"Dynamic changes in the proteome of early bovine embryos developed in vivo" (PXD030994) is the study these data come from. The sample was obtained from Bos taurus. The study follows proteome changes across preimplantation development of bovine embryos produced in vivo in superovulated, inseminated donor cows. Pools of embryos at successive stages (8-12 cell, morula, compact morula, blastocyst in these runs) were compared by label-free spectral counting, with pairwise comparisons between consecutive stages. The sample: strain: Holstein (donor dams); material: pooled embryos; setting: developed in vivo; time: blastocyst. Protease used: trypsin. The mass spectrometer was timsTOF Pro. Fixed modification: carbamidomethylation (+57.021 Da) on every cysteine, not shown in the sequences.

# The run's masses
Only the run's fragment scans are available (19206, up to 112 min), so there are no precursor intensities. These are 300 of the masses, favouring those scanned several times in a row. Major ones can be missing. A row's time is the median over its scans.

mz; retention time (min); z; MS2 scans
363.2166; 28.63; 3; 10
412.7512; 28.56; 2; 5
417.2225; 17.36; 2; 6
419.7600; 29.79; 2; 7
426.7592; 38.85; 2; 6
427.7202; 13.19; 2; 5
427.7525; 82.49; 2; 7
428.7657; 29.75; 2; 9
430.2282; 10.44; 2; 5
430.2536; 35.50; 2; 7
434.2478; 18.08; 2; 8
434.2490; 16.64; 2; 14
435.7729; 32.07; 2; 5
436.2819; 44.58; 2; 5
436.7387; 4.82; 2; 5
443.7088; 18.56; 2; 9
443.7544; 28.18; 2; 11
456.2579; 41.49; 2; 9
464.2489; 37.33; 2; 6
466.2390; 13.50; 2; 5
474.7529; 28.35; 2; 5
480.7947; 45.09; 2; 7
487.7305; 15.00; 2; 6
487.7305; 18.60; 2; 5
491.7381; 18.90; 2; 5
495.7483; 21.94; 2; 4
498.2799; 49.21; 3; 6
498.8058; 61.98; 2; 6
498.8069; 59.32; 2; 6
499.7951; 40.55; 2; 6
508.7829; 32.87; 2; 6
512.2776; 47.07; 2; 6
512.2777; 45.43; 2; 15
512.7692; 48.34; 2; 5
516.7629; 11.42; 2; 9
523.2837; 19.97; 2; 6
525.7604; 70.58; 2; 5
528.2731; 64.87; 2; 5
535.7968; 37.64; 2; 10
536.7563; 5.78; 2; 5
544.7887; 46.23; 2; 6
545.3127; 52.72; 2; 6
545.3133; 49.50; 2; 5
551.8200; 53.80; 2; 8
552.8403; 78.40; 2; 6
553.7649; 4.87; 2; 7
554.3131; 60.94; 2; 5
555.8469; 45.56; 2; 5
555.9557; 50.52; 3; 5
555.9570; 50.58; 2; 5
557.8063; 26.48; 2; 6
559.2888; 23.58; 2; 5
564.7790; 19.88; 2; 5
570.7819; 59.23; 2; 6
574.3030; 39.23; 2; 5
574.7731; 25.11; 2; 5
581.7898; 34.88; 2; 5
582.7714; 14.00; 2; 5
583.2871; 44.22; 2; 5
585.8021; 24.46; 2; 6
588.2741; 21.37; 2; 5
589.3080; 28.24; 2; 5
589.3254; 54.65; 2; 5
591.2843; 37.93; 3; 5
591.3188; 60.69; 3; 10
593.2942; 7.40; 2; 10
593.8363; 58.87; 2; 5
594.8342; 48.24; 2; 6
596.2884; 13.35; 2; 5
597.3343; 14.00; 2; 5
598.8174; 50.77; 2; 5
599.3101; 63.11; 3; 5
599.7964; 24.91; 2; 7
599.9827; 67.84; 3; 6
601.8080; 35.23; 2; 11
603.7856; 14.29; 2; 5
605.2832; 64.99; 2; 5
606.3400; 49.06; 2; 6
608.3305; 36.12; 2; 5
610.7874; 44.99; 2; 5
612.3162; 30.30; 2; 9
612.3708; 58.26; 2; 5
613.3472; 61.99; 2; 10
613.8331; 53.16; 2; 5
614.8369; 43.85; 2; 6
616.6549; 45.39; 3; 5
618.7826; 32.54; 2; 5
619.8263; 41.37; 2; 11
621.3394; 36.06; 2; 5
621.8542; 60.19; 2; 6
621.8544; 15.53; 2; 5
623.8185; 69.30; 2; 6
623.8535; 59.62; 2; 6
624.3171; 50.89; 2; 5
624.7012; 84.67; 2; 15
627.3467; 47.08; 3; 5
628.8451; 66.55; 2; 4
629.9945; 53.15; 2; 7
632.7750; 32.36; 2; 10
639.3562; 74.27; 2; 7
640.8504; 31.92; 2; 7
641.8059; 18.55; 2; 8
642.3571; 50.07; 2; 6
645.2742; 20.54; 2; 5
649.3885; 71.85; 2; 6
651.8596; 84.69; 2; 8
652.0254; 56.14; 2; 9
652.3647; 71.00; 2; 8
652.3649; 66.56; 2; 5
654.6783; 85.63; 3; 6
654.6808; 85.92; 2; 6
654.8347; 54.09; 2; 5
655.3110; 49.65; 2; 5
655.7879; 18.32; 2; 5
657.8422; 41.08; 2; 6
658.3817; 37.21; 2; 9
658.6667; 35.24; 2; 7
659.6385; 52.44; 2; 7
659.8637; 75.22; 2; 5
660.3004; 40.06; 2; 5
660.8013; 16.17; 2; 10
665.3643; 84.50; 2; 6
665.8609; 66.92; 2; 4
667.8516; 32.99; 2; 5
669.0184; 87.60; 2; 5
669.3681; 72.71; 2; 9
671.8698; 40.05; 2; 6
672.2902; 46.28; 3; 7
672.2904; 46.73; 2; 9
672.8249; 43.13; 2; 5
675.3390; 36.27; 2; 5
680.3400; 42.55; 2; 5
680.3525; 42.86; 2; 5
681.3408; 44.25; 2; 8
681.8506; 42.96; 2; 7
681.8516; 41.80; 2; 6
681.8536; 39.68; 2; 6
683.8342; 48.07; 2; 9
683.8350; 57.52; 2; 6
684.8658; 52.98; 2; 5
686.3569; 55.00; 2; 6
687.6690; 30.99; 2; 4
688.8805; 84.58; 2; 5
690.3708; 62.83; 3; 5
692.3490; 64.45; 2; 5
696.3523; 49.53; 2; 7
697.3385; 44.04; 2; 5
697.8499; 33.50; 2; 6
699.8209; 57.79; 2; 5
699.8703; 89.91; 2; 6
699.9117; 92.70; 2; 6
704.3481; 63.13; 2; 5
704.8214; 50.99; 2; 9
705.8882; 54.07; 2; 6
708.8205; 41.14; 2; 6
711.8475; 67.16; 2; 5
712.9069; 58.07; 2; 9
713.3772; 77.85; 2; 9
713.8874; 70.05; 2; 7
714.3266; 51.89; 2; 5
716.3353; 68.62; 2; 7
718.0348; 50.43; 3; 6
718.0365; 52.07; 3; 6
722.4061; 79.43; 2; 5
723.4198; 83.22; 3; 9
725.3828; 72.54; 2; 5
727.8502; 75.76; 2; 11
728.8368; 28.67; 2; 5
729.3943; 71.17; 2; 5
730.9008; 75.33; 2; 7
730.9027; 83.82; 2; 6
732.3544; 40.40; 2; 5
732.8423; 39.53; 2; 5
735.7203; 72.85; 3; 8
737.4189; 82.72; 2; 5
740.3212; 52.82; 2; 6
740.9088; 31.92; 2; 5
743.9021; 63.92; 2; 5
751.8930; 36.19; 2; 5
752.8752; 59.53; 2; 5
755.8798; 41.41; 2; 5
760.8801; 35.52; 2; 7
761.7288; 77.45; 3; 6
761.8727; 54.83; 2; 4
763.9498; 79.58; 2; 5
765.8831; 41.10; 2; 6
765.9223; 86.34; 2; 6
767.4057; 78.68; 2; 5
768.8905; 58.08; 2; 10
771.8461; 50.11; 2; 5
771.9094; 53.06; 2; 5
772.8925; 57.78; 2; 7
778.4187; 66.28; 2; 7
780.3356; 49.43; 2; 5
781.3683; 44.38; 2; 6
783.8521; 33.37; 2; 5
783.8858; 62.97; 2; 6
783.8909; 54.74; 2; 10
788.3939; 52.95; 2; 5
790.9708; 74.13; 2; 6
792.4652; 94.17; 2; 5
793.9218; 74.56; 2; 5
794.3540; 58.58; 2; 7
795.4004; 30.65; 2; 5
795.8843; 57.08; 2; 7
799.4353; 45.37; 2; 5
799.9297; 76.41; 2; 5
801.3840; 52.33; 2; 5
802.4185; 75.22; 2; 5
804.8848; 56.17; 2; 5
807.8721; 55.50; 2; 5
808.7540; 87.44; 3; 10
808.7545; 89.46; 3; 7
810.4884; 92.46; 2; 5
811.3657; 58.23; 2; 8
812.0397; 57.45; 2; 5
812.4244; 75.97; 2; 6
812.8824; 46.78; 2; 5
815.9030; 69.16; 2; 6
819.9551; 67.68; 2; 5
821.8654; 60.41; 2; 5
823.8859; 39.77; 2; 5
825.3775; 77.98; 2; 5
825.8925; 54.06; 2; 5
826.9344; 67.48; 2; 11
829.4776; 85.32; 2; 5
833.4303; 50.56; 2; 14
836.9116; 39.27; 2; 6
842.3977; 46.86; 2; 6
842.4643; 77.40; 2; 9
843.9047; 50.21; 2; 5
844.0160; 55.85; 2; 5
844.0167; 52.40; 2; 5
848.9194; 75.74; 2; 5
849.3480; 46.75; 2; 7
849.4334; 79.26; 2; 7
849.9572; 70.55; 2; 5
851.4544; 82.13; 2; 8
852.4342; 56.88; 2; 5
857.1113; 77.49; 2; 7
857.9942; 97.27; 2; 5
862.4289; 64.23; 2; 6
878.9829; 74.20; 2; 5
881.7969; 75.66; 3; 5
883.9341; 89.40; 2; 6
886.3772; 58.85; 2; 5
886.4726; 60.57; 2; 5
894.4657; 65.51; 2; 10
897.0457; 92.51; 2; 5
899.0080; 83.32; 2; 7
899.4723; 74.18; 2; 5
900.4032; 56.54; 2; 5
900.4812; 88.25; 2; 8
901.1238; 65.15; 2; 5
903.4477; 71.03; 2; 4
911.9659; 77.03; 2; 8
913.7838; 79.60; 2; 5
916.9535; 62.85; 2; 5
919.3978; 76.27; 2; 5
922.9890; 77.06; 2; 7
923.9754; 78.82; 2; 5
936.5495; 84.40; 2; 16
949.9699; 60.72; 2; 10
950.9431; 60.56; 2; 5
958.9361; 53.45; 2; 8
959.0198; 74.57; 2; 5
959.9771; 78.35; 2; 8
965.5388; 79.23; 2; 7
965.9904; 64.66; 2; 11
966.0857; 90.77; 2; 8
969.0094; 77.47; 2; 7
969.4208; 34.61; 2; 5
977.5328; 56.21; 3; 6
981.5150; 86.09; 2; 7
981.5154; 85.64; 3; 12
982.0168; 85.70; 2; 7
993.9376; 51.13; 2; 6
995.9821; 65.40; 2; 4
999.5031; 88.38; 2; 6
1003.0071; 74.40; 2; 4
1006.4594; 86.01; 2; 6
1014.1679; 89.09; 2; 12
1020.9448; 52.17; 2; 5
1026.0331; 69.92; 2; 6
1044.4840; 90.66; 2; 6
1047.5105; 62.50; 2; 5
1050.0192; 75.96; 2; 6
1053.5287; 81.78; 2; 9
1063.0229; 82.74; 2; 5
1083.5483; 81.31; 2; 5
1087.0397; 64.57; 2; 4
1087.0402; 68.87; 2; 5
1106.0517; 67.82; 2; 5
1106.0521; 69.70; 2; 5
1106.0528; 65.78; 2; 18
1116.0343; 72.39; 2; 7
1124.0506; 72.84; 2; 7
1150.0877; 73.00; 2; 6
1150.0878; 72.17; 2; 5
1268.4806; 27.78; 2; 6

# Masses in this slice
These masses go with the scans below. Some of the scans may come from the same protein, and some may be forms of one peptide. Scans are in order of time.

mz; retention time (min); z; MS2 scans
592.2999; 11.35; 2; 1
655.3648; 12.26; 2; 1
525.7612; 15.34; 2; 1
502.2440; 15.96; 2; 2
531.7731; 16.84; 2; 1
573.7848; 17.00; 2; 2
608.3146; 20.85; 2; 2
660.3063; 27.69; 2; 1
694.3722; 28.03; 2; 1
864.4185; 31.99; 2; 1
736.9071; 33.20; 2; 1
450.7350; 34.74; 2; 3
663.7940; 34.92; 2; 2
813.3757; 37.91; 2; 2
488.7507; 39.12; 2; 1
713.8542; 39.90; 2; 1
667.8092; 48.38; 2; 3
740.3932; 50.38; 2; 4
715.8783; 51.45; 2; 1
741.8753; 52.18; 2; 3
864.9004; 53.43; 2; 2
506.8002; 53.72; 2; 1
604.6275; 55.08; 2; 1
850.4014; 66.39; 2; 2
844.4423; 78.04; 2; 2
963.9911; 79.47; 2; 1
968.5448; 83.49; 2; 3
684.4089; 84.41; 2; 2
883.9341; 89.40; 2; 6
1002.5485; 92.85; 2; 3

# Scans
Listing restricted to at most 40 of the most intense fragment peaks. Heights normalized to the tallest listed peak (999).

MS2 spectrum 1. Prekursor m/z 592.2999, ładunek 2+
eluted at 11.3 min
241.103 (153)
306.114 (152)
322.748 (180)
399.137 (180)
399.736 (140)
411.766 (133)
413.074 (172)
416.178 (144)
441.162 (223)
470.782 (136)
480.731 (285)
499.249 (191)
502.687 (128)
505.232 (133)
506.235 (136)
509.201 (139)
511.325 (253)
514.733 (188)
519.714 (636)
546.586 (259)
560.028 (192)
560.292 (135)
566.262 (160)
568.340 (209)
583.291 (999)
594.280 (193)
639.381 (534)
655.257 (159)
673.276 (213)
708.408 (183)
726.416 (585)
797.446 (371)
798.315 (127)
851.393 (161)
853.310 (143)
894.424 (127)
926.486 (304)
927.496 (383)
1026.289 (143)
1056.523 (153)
Ranking:
- QEEASAGPVAPK 0.99
From: Vasodilator-stimulated phosphoprotein (VASP, Q2TA49)
Annotation:
511.325,y5
568.340,y6
639.381,y7
726.416,y8
797.446,y9
926.486,y10
673.276,b7
708.408,y8-H2O
441.162,b4-NH3
655.257,b7-H2O
851.393,b9-H2O
583.291,precursor-H2O++

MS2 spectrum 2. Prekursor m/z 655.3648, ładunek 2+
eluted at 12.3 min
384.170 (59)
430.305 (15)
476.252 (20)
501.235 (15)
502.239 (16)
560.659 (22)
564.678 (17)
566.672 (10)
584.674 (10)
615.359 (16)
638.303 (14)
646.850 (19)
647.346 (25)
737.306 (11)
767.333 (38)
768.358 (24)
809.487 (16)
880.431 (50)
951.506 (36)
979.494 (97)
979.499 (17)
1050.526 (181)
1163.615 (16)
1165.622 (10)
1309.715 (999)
Ranking:
- NRETHEIVALK 0.99
From: Cyclin-dependent kinase 5 (CDK5, Q02399)
Annotation:
430.305,y4
809.487,y7
501.235,b4
638.303,b5
767.333,b6
384.170,b6++
880.431,b7
979.494,b8
1050.526,b9
1163.615,b10
951.506,a8
646.850,precursor-NH3++
1309.715,precursor
647.346,precursor-NH3++ isotope

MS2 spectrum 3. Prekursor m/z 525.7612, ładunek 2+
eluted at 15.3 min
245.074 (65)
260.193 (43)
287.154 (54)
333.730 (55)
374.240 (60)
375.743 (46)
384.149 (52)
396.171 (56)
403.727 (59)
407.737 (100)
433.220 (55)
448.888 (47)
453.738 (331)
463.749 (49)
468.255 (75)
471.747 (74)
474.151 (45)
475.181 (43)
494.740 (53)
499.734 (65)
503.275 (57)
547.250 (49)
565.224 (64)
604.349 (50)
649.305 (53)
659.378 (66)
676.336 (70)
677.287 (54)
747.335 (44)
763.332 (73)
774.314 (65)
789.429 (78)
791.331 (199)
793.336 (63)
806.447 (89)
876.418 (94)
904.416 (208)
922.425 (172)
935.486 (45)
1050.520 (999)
Ranking:
- DEFRENLK 0.99
From: Alanine--tRNA ligase (AARS1, A0AAA9T5V4)
Annotation:
260.193,y2
374.240,y3
503.275,y4
659.378,y5
806.447,y6
403.727,y6++
935.486,y7
468.255,y7++
245.074,b2
677.287,b5
791.331,b6
396.171,b6++
904.416,b7
789.429,y6-NH3
774.314,b6-NH3
763.332,a6
876.418,a7
1050.520,precursor
433.220,internal EFR

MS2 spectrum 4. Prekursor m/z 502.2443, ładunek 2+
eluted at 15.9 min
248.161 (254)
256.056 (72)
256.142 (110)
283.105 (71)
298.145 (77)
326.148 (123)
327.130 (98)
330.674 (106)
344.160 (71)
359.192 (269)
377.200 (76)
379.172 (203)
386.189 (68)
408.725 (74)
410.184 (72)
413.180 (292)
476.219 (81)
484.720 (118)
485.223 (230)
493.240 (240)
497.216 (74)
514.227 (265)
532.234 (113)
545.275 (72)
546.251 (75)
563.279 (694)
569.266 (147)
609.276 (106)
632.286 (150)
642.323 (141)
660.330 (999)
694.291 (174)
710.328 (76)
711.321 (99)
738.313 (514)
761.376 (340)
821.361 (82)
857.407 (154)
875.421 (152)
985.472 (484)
Ranking:
- QNTPWETK 0.99
From: ATP synthase F(0) complex subunit 8 (MT-ATP8, P03929)
Annotation:
248.161,y2
377.200,y3
563.279,y4
660.330,y5
330.674,y5++
761.376,y6
875.421,y7
344.160,b3
359.192,y3-H2O
545.275,y4-H2O
546.251,y4-NH3
642.323,y5-H2O
857.407,y7-H2O
326.148,b3-H2O
327.130,b3-NH3
609.276,b5-H2O
738.313,b6-H2O
493.240,precursor-H2O++
413.180,internal PWE
514.227,internal TPWE

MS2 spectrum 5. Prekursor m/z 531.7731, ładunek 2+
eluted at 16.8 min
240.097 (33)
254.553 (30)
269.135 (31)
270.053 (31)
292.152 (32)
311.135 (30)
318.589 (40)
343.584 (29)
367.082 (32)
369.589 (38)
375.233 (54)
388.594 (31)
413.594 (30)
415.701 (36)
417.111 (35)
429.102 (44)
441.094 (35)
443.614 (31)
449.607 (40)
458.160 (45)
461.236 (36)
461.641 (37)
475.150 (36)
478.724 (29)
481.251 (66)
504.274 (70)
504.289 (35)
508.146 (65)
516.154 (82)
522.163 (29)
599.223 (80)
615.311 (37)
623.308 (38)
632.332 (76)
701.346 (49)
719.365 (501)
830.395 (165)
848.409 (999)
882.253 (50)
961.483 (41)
Ranking:
- TLESQELSR 0.99
From: Ataxin 2 like (ATXN2L, A0A3Q1MR95)
Annotation:
375.233,y3
504.274,y4
632.332,y5
719.365,y6
848.409,y7
961.483,y8
481.251,y8++
615.311,y5-NH3
701.346,y6-H2O
830.395,y7-H2O
415.701,y7-H2O++

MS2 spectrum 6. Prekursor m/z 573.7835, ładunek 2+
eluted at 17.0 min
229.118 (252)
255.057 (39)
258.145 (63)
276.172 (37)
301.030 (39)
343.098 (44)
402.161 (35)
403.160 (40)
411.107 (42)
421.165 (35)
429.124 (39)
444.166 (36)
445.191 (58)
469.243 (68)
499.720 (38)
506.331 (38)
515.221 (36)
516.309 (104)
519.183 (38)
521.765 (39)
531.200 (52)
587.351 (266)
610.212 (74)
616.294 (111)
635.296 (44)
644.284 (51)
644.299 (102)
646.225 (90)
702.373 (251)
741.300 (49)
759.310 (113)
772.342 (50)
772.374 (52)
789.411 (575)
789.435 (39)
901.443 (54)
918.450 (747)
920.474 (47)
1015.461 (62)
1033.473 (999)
Ranking:
- IDESDAQIQK 0.99
From: NACHT domain-containing protein (A0A3Q1MRD1)
Annotation:
516.309,y4
587.351,y5
702.373,y6
789.411,y7
918.450,y8
1033.473,y9
229.118,b2
445.191,b4
759.310,b7
258.145,y2-NH3
772.374,y7-NH3
1015.461,y9-H2O
741.300,b7-H2O
402.161,internal SDAQ

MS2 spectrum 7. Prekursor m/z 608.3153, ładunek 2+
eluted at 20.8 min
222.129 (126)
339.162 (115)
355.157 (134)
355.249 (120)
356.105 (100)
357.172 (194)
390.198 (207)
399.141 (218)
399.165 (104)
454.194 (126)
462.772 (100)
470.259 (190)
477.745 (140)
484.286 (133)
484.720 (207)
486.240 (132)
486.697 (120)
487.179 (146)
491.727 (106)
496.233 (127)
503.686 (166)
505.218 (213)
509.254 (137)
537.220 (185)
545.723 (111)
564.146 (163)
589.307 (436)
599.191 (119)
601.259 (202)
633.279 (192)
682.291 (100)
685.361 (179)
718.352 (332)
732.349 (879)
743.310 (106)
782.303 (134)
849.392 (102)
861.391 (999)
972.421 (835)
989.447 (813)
Ranking:
- LLQEVQDENK 0.99
From: Kinectin 1 (KTN1, A0AAA9SFW6)
Annotation:
390.198,y3
505.218,y4
633.279,y5
732.349,y6
861.391,y7
989.447,y8
484.286,b4
972.421,y8-NH3
470.259,internal LQEV
487.179,internal QDEN

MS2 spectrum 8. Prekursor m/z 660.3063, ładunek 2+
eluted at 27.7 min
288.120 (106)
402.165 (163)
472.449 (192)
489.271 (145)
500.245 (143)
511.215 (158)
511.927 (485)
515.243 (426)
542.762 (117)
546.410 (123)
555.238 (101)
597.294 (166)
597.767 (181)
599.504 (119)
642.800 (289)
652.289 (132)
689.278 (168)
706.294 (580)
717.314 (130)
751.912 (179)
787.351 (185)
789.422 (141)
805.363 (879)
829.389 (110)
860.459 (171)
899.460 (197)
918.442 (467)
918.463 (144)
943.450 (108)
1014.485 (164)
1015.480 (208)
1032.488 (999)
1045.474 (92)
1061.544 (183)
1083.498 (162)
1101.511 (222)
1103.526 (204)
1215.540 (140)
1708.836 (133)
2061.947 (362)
Ranking:
- DTANLVREDSEA 0.99
From: Low-density lipoprotein receptor-related protein 2 (LRP2, F1N6H1)
Annotation:
706.294,y6
805.363,y7
918.463,y8
1032.488,y9
1103.526,y10
288.120,b3
402.165,b4
515.243,b5
899.460,b8
1014.485,b9
1101.511,b10
689.278,y6-NH3
787.351,y7-H2O
1015.480,y9-NH3
597.294,b6-NH3
1083.498,b10-H2O
500.245,internal VRED

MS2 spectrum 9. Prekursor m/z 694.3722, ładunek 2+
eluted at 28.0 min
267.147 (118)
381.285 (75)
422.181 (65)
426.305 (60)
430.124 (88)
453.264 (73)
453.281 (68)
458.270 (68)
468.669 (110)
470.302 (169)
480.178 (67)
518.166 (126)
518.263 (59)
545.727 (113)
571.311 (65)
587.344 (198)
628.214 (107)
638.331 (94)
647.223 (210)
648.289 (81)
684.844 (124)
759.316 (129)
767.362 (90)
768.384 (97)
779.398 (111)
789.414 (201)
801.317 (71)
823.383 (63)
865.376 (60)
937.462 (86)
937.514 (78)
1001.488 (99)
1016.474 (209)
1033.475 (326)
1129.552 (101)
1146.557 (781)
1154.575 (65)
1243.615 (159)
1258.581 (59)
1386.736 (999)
Against scan 6, the neutral mass is about 241.18 Da heavier. Recurring here: that scan's y5, y7 and y9. Shifted by that mass: scan 6's b2 to 470.302 (b4 here).
Ranking:
- LKIDESDAQIQK 0.90
From: NACHT domain-containing protein (A0A3Q1MRD1)
Annotation:
587.344,y5
789.414,y7
1033.475,y9
1146.557,y10
470.302,b4
1129.552,y10-NH3
453.264,b4-NH3

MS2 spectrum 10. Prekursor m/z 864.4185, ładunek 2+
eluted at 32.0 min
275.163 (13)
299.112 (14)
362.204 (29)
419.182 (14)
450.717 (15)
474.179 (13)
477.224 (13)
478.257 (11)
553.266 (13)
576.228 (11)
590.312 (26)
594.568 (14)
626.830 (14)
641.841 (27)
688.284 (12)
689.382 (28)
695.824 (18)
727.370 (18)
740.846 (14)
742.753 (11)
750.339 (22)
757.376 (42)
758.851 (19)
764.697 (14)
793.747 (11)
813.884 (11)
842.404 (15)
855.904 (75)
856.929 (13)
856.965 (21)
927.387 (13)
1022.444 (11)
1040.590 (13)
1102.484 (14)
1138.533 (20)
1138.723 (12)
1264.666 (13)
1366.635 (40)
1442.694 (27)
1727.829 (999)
Ranking:
- DVACGANHTLVLDSQK 0.99
From: Protein RCC2 (RCC2, A6QL85)
Annotation:
362.204,y3
477.224,y4
590.312,y5
689.382,y6
1040.590,y9
641.841,y12++
1442.694,y13
757.376,y14++
688.284,b7
1138.533,b11
1366.635,b13
1264.666,y12-H2O
1022.444,b10-NH3
855.904,precursor-NH3++
1727.829,precursor

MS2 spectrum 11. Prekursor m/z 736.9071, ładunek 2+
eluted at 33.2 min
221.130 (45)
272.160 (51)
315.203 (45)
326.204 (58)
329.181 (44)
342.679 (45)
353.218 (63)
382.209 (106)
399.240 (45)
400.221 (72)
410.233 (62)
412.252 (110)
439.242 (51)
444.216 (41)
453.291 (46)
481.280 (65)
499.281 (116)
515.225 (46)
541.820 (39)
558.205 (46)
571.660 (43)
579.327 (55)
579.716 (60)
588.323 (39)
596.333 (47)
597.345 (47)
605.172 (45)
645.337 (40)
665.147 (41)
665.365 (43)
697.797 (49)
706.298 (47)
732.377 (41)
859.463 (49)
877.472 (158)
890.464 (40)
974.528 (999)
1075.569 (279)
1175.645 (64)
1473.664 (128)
Ranking:
- VGAAVTPPPSPSPPAK 0.90
From: Low-density lipoprotein receptor-related protein 2 (LRP2, F1N6H1)
Annotation:
315.203,y3
412.252,y4
439.242,y9++
1075.569,y11
499.281,b6
596.333,b7
877.472,b10
974.528,b11
665.365,y7-H2O
382.209,y8-NH3++
481.280,b6-H2O
859.463,b10-H2O
272.160,internal AVT

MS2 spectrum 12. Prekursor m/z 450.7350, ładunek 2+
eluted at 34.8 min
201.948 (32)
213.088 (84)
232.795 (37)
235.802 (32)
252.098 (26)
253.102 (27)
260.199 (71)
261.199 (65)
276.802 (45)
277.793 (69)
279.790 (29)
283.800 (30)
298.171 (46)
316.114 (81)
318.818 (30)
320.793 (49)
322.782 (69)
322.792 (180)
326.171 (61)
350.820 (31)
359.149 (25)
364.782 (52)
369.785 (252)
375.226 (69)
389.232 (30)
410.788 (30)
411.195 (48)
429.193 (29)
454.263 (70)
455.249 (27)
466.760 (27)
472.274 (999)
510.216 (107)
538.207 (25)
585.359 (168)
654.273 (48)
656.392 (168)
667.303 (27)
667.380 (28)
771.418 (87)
Ranking:
- EDALPDLK 0.99
From: Basigin (BSG, A0AAA9SSZ2)
Annotation:
260.199,y2
375.226,y3
472.274,y4
585.359,y5
656.392,y6
771.418,y7
316.114,b3
429.193,b4
454.263,y4-H2O
455.249,y4-NH3
411.195,b4-H2O
213.088,internal PD
326.171,internal LPD

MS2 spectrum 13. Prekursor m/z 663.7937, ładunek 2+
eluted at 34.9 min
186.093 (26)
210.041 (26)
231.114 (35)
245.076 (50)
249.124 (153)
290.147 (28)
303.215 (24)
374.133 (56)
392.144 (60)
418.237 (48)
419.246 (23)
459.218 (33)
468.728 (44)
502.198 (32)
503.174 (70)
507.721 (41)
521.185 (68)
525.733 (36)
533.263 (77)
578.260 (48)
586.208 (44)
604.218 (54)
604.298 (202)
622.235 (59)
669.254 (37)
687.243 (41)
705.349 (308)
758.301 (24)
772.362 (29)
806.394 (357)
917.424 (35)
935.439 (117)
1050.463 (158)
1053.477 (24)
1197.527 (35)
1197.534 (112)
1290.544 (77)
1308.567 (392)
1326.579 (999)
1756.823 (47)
Ranking:
- EDAASM[Oxidation]KDRCK 0.35
From: Kinectin 1 (KTN1, A0AAA9SFW6), if the peptide is right
Annotation:
578.260,y4
1197.534,y10
245.076,b2
1326.579,precursor

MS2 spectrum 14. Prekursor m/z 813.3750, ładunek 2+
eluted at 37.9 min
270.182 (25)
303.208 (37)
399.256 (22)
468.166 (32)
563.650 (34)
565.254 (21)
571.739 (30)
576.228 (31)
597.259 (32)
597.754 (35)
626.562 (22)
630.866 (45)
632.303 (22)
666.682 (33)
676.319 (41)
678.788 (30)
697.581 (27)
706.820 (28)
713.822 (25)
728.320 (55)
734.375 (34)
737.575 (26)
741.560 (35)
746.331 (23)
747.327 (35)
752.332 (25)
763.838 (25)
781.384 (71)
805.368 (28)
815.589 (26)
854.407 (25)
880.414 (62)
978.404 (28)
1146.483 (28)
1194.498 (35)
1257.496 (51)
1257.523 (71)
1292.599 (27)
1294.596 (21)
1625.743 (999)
Ranking:
- GLVVDM[Oxidation]DGFDEERK 0.99
From: Alanine--tRNA ligase (AARS1, A0AAA9T5V4)
Annotation:
303.208,y2
676.319,y5
880.414,y7
571.739,y9++
1257.496,y10
678.788,y11++
728.320,y12++
270.182,b3
746.331,b7
1194.498,b11
805.368,y6-H2O
978.404,y8-NH3
1625.743,precursor

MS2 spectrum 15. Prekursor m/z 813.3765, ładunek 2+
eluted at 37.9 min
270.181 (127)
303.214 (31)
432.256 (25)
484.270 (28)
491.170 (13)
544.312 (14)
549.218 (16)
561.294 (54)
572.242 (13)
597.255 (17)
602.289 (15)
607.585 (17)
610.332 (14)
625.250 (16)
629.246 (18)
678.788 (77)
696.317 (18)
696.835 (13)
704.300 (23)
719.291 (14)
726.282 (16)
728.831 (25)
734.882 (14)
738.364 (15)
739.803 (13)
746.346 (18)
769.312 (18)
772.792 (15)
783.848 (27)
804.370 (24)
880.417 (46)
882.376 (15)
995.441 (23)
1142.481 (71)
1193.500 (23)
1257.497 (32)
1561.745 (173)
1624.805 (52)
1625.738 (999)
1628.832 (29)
The same precursor as scan 14 and at about the same time. Recurring here: that scan's b3, b7, y2, y7, y10 and y11++.
Ranking:
- GLVVDM[Oxidation]DGFDEERK 0.99
From: Alanine--tRNA ligase (AARS1, A0AAA9T5V4)
Annotation:
303.214,y2
432.256,y3
561.294,y4
880.417,y7
995.441,y8
1142.481,y9
1257.497,y10
629.246,y10++
678.788,y11++
270.181,b3
484.270,b5
746.346,b7
1193.500,y10-CH4SO
597.255,y10-CH4SO++
804.370,precursor-H2O++
1625.738,precursor

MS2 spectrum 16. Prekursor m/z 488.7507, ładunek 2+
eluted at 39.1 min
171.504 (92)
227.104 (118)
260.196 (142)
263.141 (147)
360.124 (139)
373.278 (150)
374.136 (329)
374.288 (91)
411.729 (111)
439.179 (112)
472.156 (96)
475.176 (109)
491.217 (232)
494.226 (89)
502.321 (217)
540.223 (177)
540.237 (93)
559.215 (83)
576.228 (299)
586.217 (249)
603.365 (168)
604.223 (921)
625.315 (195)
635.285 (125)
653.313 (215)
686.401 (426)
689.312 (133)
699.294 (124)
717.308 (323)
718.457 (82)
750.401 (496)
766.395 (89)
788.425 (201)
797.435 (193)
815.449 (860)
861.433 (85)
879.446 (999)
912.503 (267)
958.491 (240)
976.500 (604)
Ranking:
- PEM[Oxidation]TELLK 0.99
From: Electron transfer flavoprotein subunit alpha, mitochondrial (ETFA, Q2KJE4)
Annotation:
260.196,y2
373.278,y3
502.321,y4
603.365,y5
750.401,y6
879.446,y7
227.104,b2
374.136,b3
604.223,b5
717.308,b6
686.401,y6-CH4SO
815.449,y7-CH4SO
861.433,y7-H2O
540.223,b5-CH4SO
586.217,b5-H2O
653.313,b6-CH4SO
699.294,b6-H2O
766.395,b7-CH4SO
576.228,a5
689.312,a6
976.500,precursor
491.217,internal M[Oxidation]TEL

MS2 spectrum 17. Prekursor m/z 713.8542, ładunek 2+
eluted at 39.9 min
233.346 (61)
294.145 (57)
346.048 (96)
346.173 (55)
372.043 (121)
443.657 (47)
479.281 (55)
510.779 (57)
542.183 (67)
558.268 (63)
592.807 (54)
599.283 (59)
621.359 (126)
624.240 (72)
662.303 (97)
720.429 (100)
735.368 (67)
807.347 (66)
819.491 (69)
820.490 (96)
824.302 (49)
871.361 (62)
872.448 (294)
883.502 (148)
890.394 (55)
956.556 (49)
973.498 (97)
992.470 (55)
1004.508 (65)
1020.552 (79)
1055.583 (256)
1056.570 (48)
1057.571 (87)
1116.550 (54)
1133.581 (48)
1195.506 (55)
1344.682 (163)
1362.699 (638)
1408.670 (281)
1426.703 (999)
Ranking:
- ENYHYVTILM[Oxidation]K 0.90
From: Nucleotide triphosphate diphosphatase NUDT15 (NUDT15, E1B7T3)
Annotation:
294.145,y2
621.359,y5
720.429,y6
883.502,y7
1020.552,y8
510.779,y8++
1133.581,b9
819.491,y7-CH4SO
956.556,y8-CH4SO
1116.550,b9-NH3
1426.703,precursor

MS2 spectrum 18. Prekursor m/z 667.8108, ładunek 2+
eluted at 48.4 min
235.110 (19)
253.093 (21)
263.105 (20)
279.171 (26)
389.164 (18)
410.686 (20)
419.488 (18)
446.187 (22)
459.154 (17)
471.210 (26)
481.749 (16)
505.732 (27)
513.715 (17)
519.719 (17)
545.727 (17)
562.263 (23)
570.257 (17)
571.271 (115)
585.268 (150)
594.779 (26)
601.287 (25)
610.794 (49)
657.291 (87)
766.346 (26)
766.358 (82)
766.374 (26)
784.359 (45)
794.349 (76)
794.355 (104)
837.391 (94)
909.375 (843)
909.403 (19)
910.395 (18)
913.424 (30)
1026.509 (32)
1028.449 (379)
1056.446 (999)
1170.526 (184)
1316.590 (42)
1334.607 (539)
Ranking:
- DNRPSSHDFIF 0.99
From: NACHT domain-containing protein (A0A3Q1MRD1)
Annotation:
279.171,y2
570.257,b5
657.291,b6
794.355,b7
909.375,b8
1056.446,b9
585.268,b10++
601.287,y10-H2O++
389.164,b7-NH3++
446.187,b8-H2O++
519.719,b9-H2O++
766.358,a7
1028.449,a9
1334.607,precursor
253.093,internal HD

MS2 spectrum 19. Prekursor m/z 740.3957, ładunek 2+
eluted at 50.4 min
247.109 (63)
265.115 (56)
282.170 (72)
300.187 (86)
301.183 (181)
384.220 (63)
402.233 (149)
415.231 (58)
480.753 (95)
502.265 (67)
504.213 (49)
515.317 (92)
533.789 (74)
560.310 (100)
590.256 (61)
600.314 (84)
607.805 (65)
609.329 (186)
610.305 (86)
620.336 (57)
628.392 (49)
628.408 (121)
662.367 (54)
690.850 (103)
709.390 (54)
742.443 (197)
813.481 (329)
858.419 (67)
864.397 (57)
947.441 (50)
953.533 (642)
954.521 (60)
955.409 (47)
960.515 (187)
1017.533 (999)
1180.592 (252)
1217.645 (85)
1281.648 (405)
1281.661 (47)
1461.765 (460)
Ranking:
- VVTYGM[Oxidation]ANLLTGPK 0.99
From: Synaptic vesicle membrane protein VAT-1 homolog (VAT1, F1MUP9)
Annotation:
301.183,y3
402.233,y4
515.317,y5
628.408,y6
742.443,y7
813.481,y8
960.515,y9
480.753,y9++
1017.533,y10
1180.592,y11
1281.648,y12
690.850,y13++
300.187,b3
384.220,y4-H2O
953.533,y10-CH4SO
1217.645,y12-CH4SO
502.265,b5-H2O
247.109,internal TY-H2O
265.115,internal TY

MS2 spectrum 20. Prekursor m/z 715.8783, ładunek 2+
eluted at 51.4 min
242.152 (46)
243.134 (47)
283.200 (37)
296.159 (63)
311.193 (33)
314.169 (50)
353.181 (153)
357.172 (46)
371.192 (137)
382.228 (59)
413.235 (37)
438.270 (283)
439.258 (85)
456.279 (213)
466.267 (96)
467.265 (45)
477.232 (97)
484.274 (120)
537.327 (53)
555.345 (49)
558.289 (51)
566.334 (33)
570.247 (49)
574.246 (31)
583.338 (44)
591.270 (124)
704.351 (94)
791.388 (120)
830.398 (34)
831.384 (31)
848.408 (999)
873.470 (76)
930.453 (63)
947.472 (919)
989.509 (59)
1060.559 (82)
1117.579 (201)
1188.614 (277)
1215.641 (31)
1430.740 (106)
Ranking:
- ELAGIVGSLNSENK 0.99
From: THUMP domain-containing protein 1 (THUMPD1, Q24K03)
Annotation:
477.232,y4
591.270,y5
704.351,y6
791.388,y7
848.408,y8
947.472,y9
1060.559,y10
1117.579,y11
1188.614,y12
243.134,b2
314.169,b3
371.192,b4
484.274,b5
583.338,b6
574.246,y5-NH3
830.398,y8-H2O
831.384,y8-NH3
930.453,y9-NH3
296.159,b3-H2O
353.181,b4-H2O
466.267,b5-H2O
456.279,a5
555.345,a6
1430.740,precursor

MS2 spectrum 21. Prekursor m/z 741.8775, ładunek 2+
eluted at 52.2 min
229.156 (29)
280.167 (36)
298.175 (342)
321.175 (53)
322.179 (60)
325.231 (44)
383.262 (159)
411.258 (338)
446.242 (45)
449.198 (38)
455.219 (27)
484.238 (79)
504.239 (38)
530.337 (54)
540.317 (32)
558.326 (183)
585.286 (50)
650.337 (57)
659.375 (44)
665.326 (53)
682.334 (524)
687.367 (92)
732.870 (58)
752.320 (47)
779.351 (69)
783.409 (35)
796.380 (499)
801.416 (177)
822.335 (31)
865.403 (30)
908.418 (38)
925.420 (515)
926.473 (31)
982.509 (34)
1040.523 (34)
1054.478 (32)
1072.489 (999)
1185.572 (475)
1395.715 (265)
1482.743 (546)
Ranking:
- SPIIFENPTYSSK 0.99
From: Low-density lipoprotein receptor-related protein 2 (LRP2, F1N6H1)
Annotation:
321.175,y3
484.238,y4
585.286,y5
682.334,y6
796.380,y7
925.420,y8
1072.489,y9
1185.572,y10
1395.715,y12
298.175,b3
411.258,b4
558.326,b5
687.367,b6
801.416,b7
779.351,y7-NH3
1054.478,y9-H2O
280.167,b3-H2O
540.317,b5-H2O
383.262,a4
659.375,a6
732.870,precursor-H2O++
1482.743,precursor
449.198,internal PTYS
504.239,internal IFEN

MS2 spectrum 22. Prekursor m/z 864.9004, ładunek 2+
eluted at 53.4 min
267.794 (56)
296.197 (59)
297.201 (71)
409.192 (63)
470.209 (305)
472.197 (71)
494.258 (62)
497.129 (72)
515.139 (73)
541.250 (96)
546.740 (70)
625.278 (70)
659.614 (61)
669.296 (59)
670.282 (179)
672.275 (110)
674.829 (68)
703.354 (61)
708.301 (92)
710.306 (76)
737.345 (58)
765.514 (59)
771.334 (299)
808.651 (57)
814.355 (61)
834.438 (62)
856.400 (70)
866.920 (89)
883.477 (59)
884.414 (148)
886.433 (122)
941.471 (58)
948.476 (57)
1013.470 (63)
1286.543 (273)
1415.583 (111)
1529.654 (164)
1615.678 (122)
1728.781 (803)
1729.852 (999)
Ranking:
- LSLENCQLTEAYCK 0.99
From: NACHT domain-containing protein (A0A3Q1MRD1)
Annotation:
470.209,y3
541.250,y4
670.282,y5
771.334,y6
884.414,y7
1286.543,y10
1415.583,y11
708.301,y11++
1615.678,y13
296.197,b3-H2O
856.400,precursor-NH3++
1728.781,precursor

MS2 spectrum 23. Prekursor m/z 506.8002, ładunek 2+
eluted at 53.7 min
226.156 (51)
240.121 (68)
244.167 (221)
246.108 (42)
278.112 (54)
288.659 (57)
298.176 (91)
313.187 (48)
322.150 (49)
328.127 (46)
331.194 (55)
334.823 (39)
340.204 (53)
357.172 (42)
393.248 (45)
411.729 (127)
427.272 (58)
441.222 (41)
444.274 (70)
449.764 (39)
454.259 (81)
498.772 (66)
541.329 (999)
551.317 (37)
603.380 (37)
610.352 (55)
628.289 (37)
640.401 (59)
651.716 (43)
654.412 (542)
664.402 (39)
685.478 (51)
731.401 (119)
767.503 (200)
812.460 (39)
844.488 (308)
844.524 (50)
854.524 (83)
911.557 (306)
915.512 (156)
Ranking:
- TGSILPSLPK 0.90
From: Low-density lipoprotein receptor-related protein 2 (LRP2, F1N6H1)
Annotation:
244.167,y2
444.274,y4
541.329,y5
654.412,y6
767.503,y7
854.524,y8
911.557,y9
246.108,b3
226.156,y2-H2O
454.259,b5-H2O
551.317,b6-H2O
298.176,internal LPS

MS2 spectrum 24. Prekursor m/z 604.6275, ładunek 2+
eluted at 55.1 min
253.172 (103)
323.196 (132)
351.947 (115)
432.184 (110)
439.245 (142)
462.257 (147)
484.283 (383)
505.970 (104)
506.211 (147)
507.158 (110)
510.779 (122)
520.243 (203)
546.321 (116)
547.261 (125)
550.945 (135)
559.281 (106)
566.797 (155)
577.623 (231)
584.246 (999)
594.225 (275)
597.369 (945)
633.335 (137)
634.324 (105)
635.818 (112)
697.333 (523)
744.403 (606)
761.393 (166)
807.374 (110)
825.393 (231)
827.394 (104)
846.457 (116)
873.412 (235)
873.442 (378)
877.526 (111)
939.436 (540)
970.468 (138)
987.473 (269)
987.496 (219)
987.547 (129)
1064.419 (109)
Ranking: unknown
Several fragments fit a peptide of similar m/z: IRVDIM[Oxidation]ENQIM[Oxidation]DFR, 3+, precursor 604.63. Ions: y4 584.246, b5 597.369, y5 697.333, b6 744.403, y6 825.393, y7 939.436, b8 987.496

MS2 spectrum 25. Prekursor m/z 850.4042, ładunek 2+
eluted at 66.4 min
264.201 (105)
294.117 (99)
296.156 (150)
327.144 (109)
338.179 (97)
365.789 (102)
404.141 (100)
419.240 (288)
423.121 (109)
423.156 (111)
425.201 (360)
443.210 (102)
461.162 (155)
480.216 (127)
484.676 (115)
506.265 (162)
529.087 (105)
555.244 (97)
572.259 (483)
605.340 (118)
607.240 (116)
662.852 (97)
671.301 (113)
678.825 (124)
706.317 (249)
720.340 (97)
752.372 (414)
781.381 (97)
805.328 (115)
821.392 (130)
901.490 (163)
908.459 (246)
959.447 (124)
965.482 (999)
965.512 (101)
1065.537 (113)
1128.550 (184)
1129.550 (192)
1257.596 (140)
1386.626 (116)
Ranking:
- EIAEEYGGVM[Oxidation]VSFPR 0.99
From: Vigilin (HDLBP, A0A3Q1NND0)
Annotation:
419.240,y3
506.265,y4
605.340,y5
752.372,y6
908.459,y8
965.482,y9
1128.550,y10
1257.596,y11
1386.626,y12
443.210,b4
572.259,b5
901.490,y9-CH4SO
720.340,y13-H2O++
296.156,b3-H2O
425.201,b4-H2O
1129.550,y10 isotope

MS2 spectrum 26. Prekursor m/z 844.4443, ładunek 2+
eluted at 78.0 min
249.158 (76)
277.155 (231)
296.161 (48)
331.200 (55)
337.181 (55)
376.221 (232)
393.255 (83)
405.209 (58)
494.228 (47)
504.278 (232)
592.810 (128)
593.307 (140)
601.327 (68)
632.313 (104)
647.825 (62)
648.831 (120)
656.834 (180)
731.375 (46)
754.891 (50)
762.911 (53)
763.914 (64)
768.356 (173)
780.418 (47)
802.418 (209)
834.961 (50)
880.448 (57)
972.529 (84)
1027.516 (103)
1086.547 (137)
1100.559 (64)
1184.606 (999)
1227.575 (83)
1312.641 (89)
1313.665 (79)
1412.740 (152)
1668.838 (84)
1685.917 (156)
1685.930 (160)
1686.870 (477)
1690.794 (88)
Ranking:
- YIVQPDGLAVDWVGR 0.99
From: Low-density lipoprotein receptor-related protein 2 (LRP2, F1N6H1)
Annotation:
632.313,y5
731.375,y6
802.418,y7
972.529,y9
1184.606,y11
592.810,y11++
1312.641,y12
656.834,y12++
762.911,y14++
277.155,b2
376.221,b3
504.278,b4
601.327,b5
647.825,y12-H2O++
249.158,a2
593.307,y11++ isotope

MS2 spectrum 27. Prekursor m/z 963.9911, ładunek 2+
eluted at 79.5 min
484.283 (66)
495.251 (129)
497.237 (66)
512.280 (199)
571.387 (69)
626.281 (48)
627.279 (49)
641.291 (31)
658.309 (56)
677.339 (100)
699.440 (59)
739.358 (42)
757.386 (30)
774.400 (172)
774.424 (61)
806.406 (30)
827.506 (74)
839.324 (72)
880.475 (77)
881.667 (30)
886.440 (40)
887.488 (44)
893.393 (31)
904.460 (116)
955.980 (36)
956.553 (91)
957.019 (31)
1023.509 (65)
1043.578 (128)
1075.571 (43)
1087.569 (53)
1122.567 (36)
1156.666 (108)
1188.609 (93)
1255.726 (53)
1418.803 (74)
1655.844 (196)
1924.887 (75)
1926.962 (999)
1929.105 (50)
Ranking:
- VGDPQELNGIVQALCGTR 0.90
From: Fatty acid synthase (FASN, Q71SP7)
Annotation:
677.339,y6
904.460,y8
1188.609,y11
1655.844,y15
497.237,b5
626.281,b6
739.358,b7
1023.509,b10
1122.567,b11
886.440,y8-H2O
893.393,b9-NH3
1926.962,precursor

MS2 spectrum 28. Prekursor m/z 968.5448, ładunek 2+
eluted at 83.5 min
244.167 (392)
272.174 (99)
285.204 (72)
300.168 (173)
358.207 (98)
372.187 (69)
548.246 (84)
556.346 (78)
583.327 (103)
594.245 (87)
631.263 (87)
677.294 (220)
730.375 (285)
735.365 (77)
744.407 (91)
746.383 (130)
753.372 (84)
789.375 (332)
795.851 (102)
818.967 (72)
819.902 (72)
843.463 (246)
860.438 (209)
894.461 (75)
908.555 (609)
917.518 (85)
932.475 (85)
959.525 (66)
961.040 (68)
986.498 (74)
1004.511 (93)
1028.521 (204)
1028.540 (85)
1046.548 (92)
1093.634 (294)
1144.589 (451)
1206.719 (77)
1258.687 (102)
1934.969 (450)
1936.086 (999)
Ranking:
- WLISTELGQPAAIVVNPK 0.90
From: Low-density lipoprotein receptor-related protein 2 (LRP2, F1N6H1)
Annotation:
244.167,y2
358.207,y3
556.346,y5
908.555,y9
1093.634,y11
1206.719,y12
818.967,y16++
300.168,b2
730.375,b6
843.463,b7
1028.540,b9
583.327,b5-H2O
272.174,a2
1936.086,precursor

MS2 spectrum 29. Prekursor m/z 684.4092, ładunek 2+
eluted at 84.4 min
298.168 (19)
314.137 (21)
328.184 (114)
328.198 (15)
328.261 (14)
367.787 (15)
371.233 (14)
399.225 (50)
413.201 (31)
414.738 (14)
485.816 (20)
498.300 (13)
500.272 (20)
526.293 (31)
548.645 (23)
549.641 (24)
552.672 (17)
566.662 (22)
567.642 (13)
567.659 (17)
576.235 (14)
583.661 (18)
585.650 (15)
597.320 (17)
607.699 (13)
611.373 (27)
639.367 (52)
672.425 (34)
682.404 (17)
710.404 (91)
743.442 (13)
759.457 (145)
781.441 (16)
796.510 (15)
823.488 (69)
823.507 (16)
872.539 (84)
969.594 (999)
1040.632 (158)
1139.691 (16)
Ranking:
- LDVAPISDIIAIK 0.99
From: Electron transfer flavoprotein subunit alpha, mitochondrial (ETFA, Q2KJE4)
Annotation:
672.425,y6
759.457,y7
872.539,y8
969.594,y9
1040.632,y10
1139.691,y11
328.184,b3
399.225,b4
328.198,y6-NH3++
413.201,internal PISD
639.367,internal PISDII

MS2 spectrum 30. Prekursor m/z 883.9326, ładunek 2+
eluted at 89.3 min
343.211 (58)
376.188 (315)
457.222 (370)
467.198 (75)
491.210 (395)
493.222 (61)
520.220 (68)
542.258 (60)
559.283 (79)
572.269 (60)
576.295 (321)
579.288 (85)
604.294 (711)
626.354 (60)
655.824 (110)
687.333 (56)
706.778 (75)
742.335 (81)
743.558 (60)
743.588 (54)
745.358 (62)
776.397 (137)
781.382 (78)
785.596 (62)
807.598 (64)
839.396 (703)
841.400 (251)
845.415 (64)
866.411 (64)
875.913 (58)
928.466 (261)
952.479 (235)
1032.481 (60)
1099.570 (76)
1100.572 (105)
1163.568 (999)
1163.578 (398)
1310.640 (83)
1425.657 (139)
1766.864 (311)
Ranking:
- LDLDFPNLPYLM[Oxidation]DGK 0.99
From: Glutathione S-transferase (GSTM3, Q2KIV8)
Annotation:
579.288,y5
742.335,y6
839.396,y7
952.479,y8
1163.578,y10
1310.640,y11
655.824,y11++
1425.657,y12
457.222,b4
604.294,b5
928.466,b8
1099.570,y10-CH4SO
1766.864,precursor
376.188,internal LDF
491.210,internal DLDF

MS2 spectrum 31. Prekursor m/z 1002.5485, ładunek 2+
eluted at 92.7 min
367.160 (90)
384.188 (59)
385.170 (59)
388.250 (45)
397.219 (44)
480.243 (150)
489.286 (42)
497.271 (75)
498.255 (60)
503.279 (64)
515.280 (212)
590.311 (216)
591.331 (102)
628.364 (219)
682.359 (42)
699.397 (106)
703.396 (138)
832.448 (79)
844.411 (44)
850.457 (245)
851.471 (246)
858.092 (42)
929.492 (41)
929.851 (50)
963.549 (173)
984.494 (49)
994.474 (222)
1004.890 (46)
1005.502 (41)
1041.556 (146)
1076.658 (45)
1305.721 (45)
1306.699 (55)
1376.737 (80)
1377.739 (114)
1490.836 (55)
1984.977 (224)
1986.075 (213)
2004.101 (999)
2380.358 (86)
Ranking:
- QATTIIADNIIFLSDQIK 0.99
From: Single-stranded DNA-binding protein, mitochondrial (SSBP1, Q32PB0)
Annotation:
388.250,y3
503.279,y4
590.311,y5
703.396,y6
850.457,y7
963.549,y8
1376.737,y12
515.280,b5
628.364,b6
699.397,b7
1041.556,b10
832.448,y7-H2O
384.188,b4-H2O
385.170,b4-NH3
497.271,b5-H2O
498.255,b5-NH3
2004.101,precursor
1377.739,y12 isotope

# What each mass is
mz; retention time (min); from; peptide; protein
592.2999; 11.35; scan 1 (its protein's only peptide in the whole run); QEEASAGPVAPK; VASP (rests on one peptide)
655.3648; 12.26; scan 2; NRETHEIVALK; CDK5
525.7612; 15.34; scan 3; DEFRENLK; AARS1
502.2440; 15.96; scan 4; QNTPWETK; MT-ATP8
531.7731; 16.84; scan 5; TLESQELSR; ATXN2L
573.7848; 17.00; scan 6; IDESDAQIQK; NACHT domain-containing protein (A0A3Q1MRD1)
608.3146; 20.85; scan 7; LLQEVQDENK; KTN1
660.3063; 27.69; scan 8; DTANLVREDSEA; LRP2
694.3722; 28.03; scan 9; LKIDESDAQIQK; NACHT domain-containing protein (A0A3Q1MRD1)
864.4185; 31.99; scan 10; DVACGANHTLVLDSQK; RCC2
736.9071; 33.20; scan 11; VGAAVTPPPSPSPPAK; LRP2
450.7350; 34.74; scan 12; EDALPDLK; BSG
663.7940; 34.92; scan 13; EDAASM[Oxidation]KDRCK (only a guess); KTN1, if the peptide is right
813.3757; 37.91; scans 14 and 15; GLVVDM[Oxidation]DGFDEERK; AARS1
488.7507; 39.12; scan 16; PEM[Oxidation]TELLK; ETFA
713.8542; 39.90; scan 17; ENYHYVTILM[Oxidation]K; NUDT15
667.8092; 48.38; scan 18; DNRPSSHDFIF; NACHT domain-containing protein (A0A3Q1MRD1)
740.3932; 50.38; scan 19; VVTYGM[Oxidation]ANLLTGPK; VAT1
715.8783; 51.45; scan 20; ELAGIVGSLNSENK; THUMPD1
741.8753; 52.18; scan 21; SPIIFENPTYSSK; LRP2
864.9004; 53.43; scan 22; LSLENCQLTEAYCK; NACHT domain-containing protein (A0A3Q1MRD1)
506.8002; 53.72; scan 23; TGSILPSLPK; LRP2
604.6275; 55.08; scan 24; unknown; -
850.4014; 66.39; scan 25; EIAEEYGGVM[Oxidation]VSFPR; HDLBP
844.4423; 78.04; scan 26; YIVQPDGLAVDWVGR; LRP2
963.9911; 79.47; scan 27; VGDPQELNGIVQALCGTR; FASN
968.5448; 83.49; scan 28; WLISTELGQPAAIVVNPK; LRP2
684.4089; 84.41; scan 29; LDVAPISDIIAIK; ETFA
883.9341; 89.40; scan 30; LDLDFPNLPYLM[Oxidation]DGK; GSTM3
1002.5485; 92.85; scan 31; QATTIIADNIIFLSDQIK; SSBP1

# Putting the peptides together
- Scans 3, 14 and 15: 2 peptides of Alanine--tRNA ligase (AARS1, A0AAA9T5V4). These scans cover residues 500-513 and 880-887 of its 1035 residues.
- Scans 6, 9, 18 and 22: 4 peptides of NACHT domain-containing protein (A0A3Q1MRD1). These scans cover residues 518-531, 691-702 and 725-735 of its 735 residues.
- Scans 8, 11, 21, 23, 26 and 28: 6 peptides of Low-density lipoprotein receptor-related protein 2 (LRP2, F1N6H1). These scans cover residues 4137-4151, 4175-4192, 4447-4456, 4512-4524, 4603-4618 and 4638-4649 of its 4649 residues.
- Scans 16 and 29: 2 peptides of Electron transfer flavoprotein subunit alpha, mitochondrial (ETFA, Q2KJE4). These scans cover residues 127-139 and 324-331 of its 333 residues.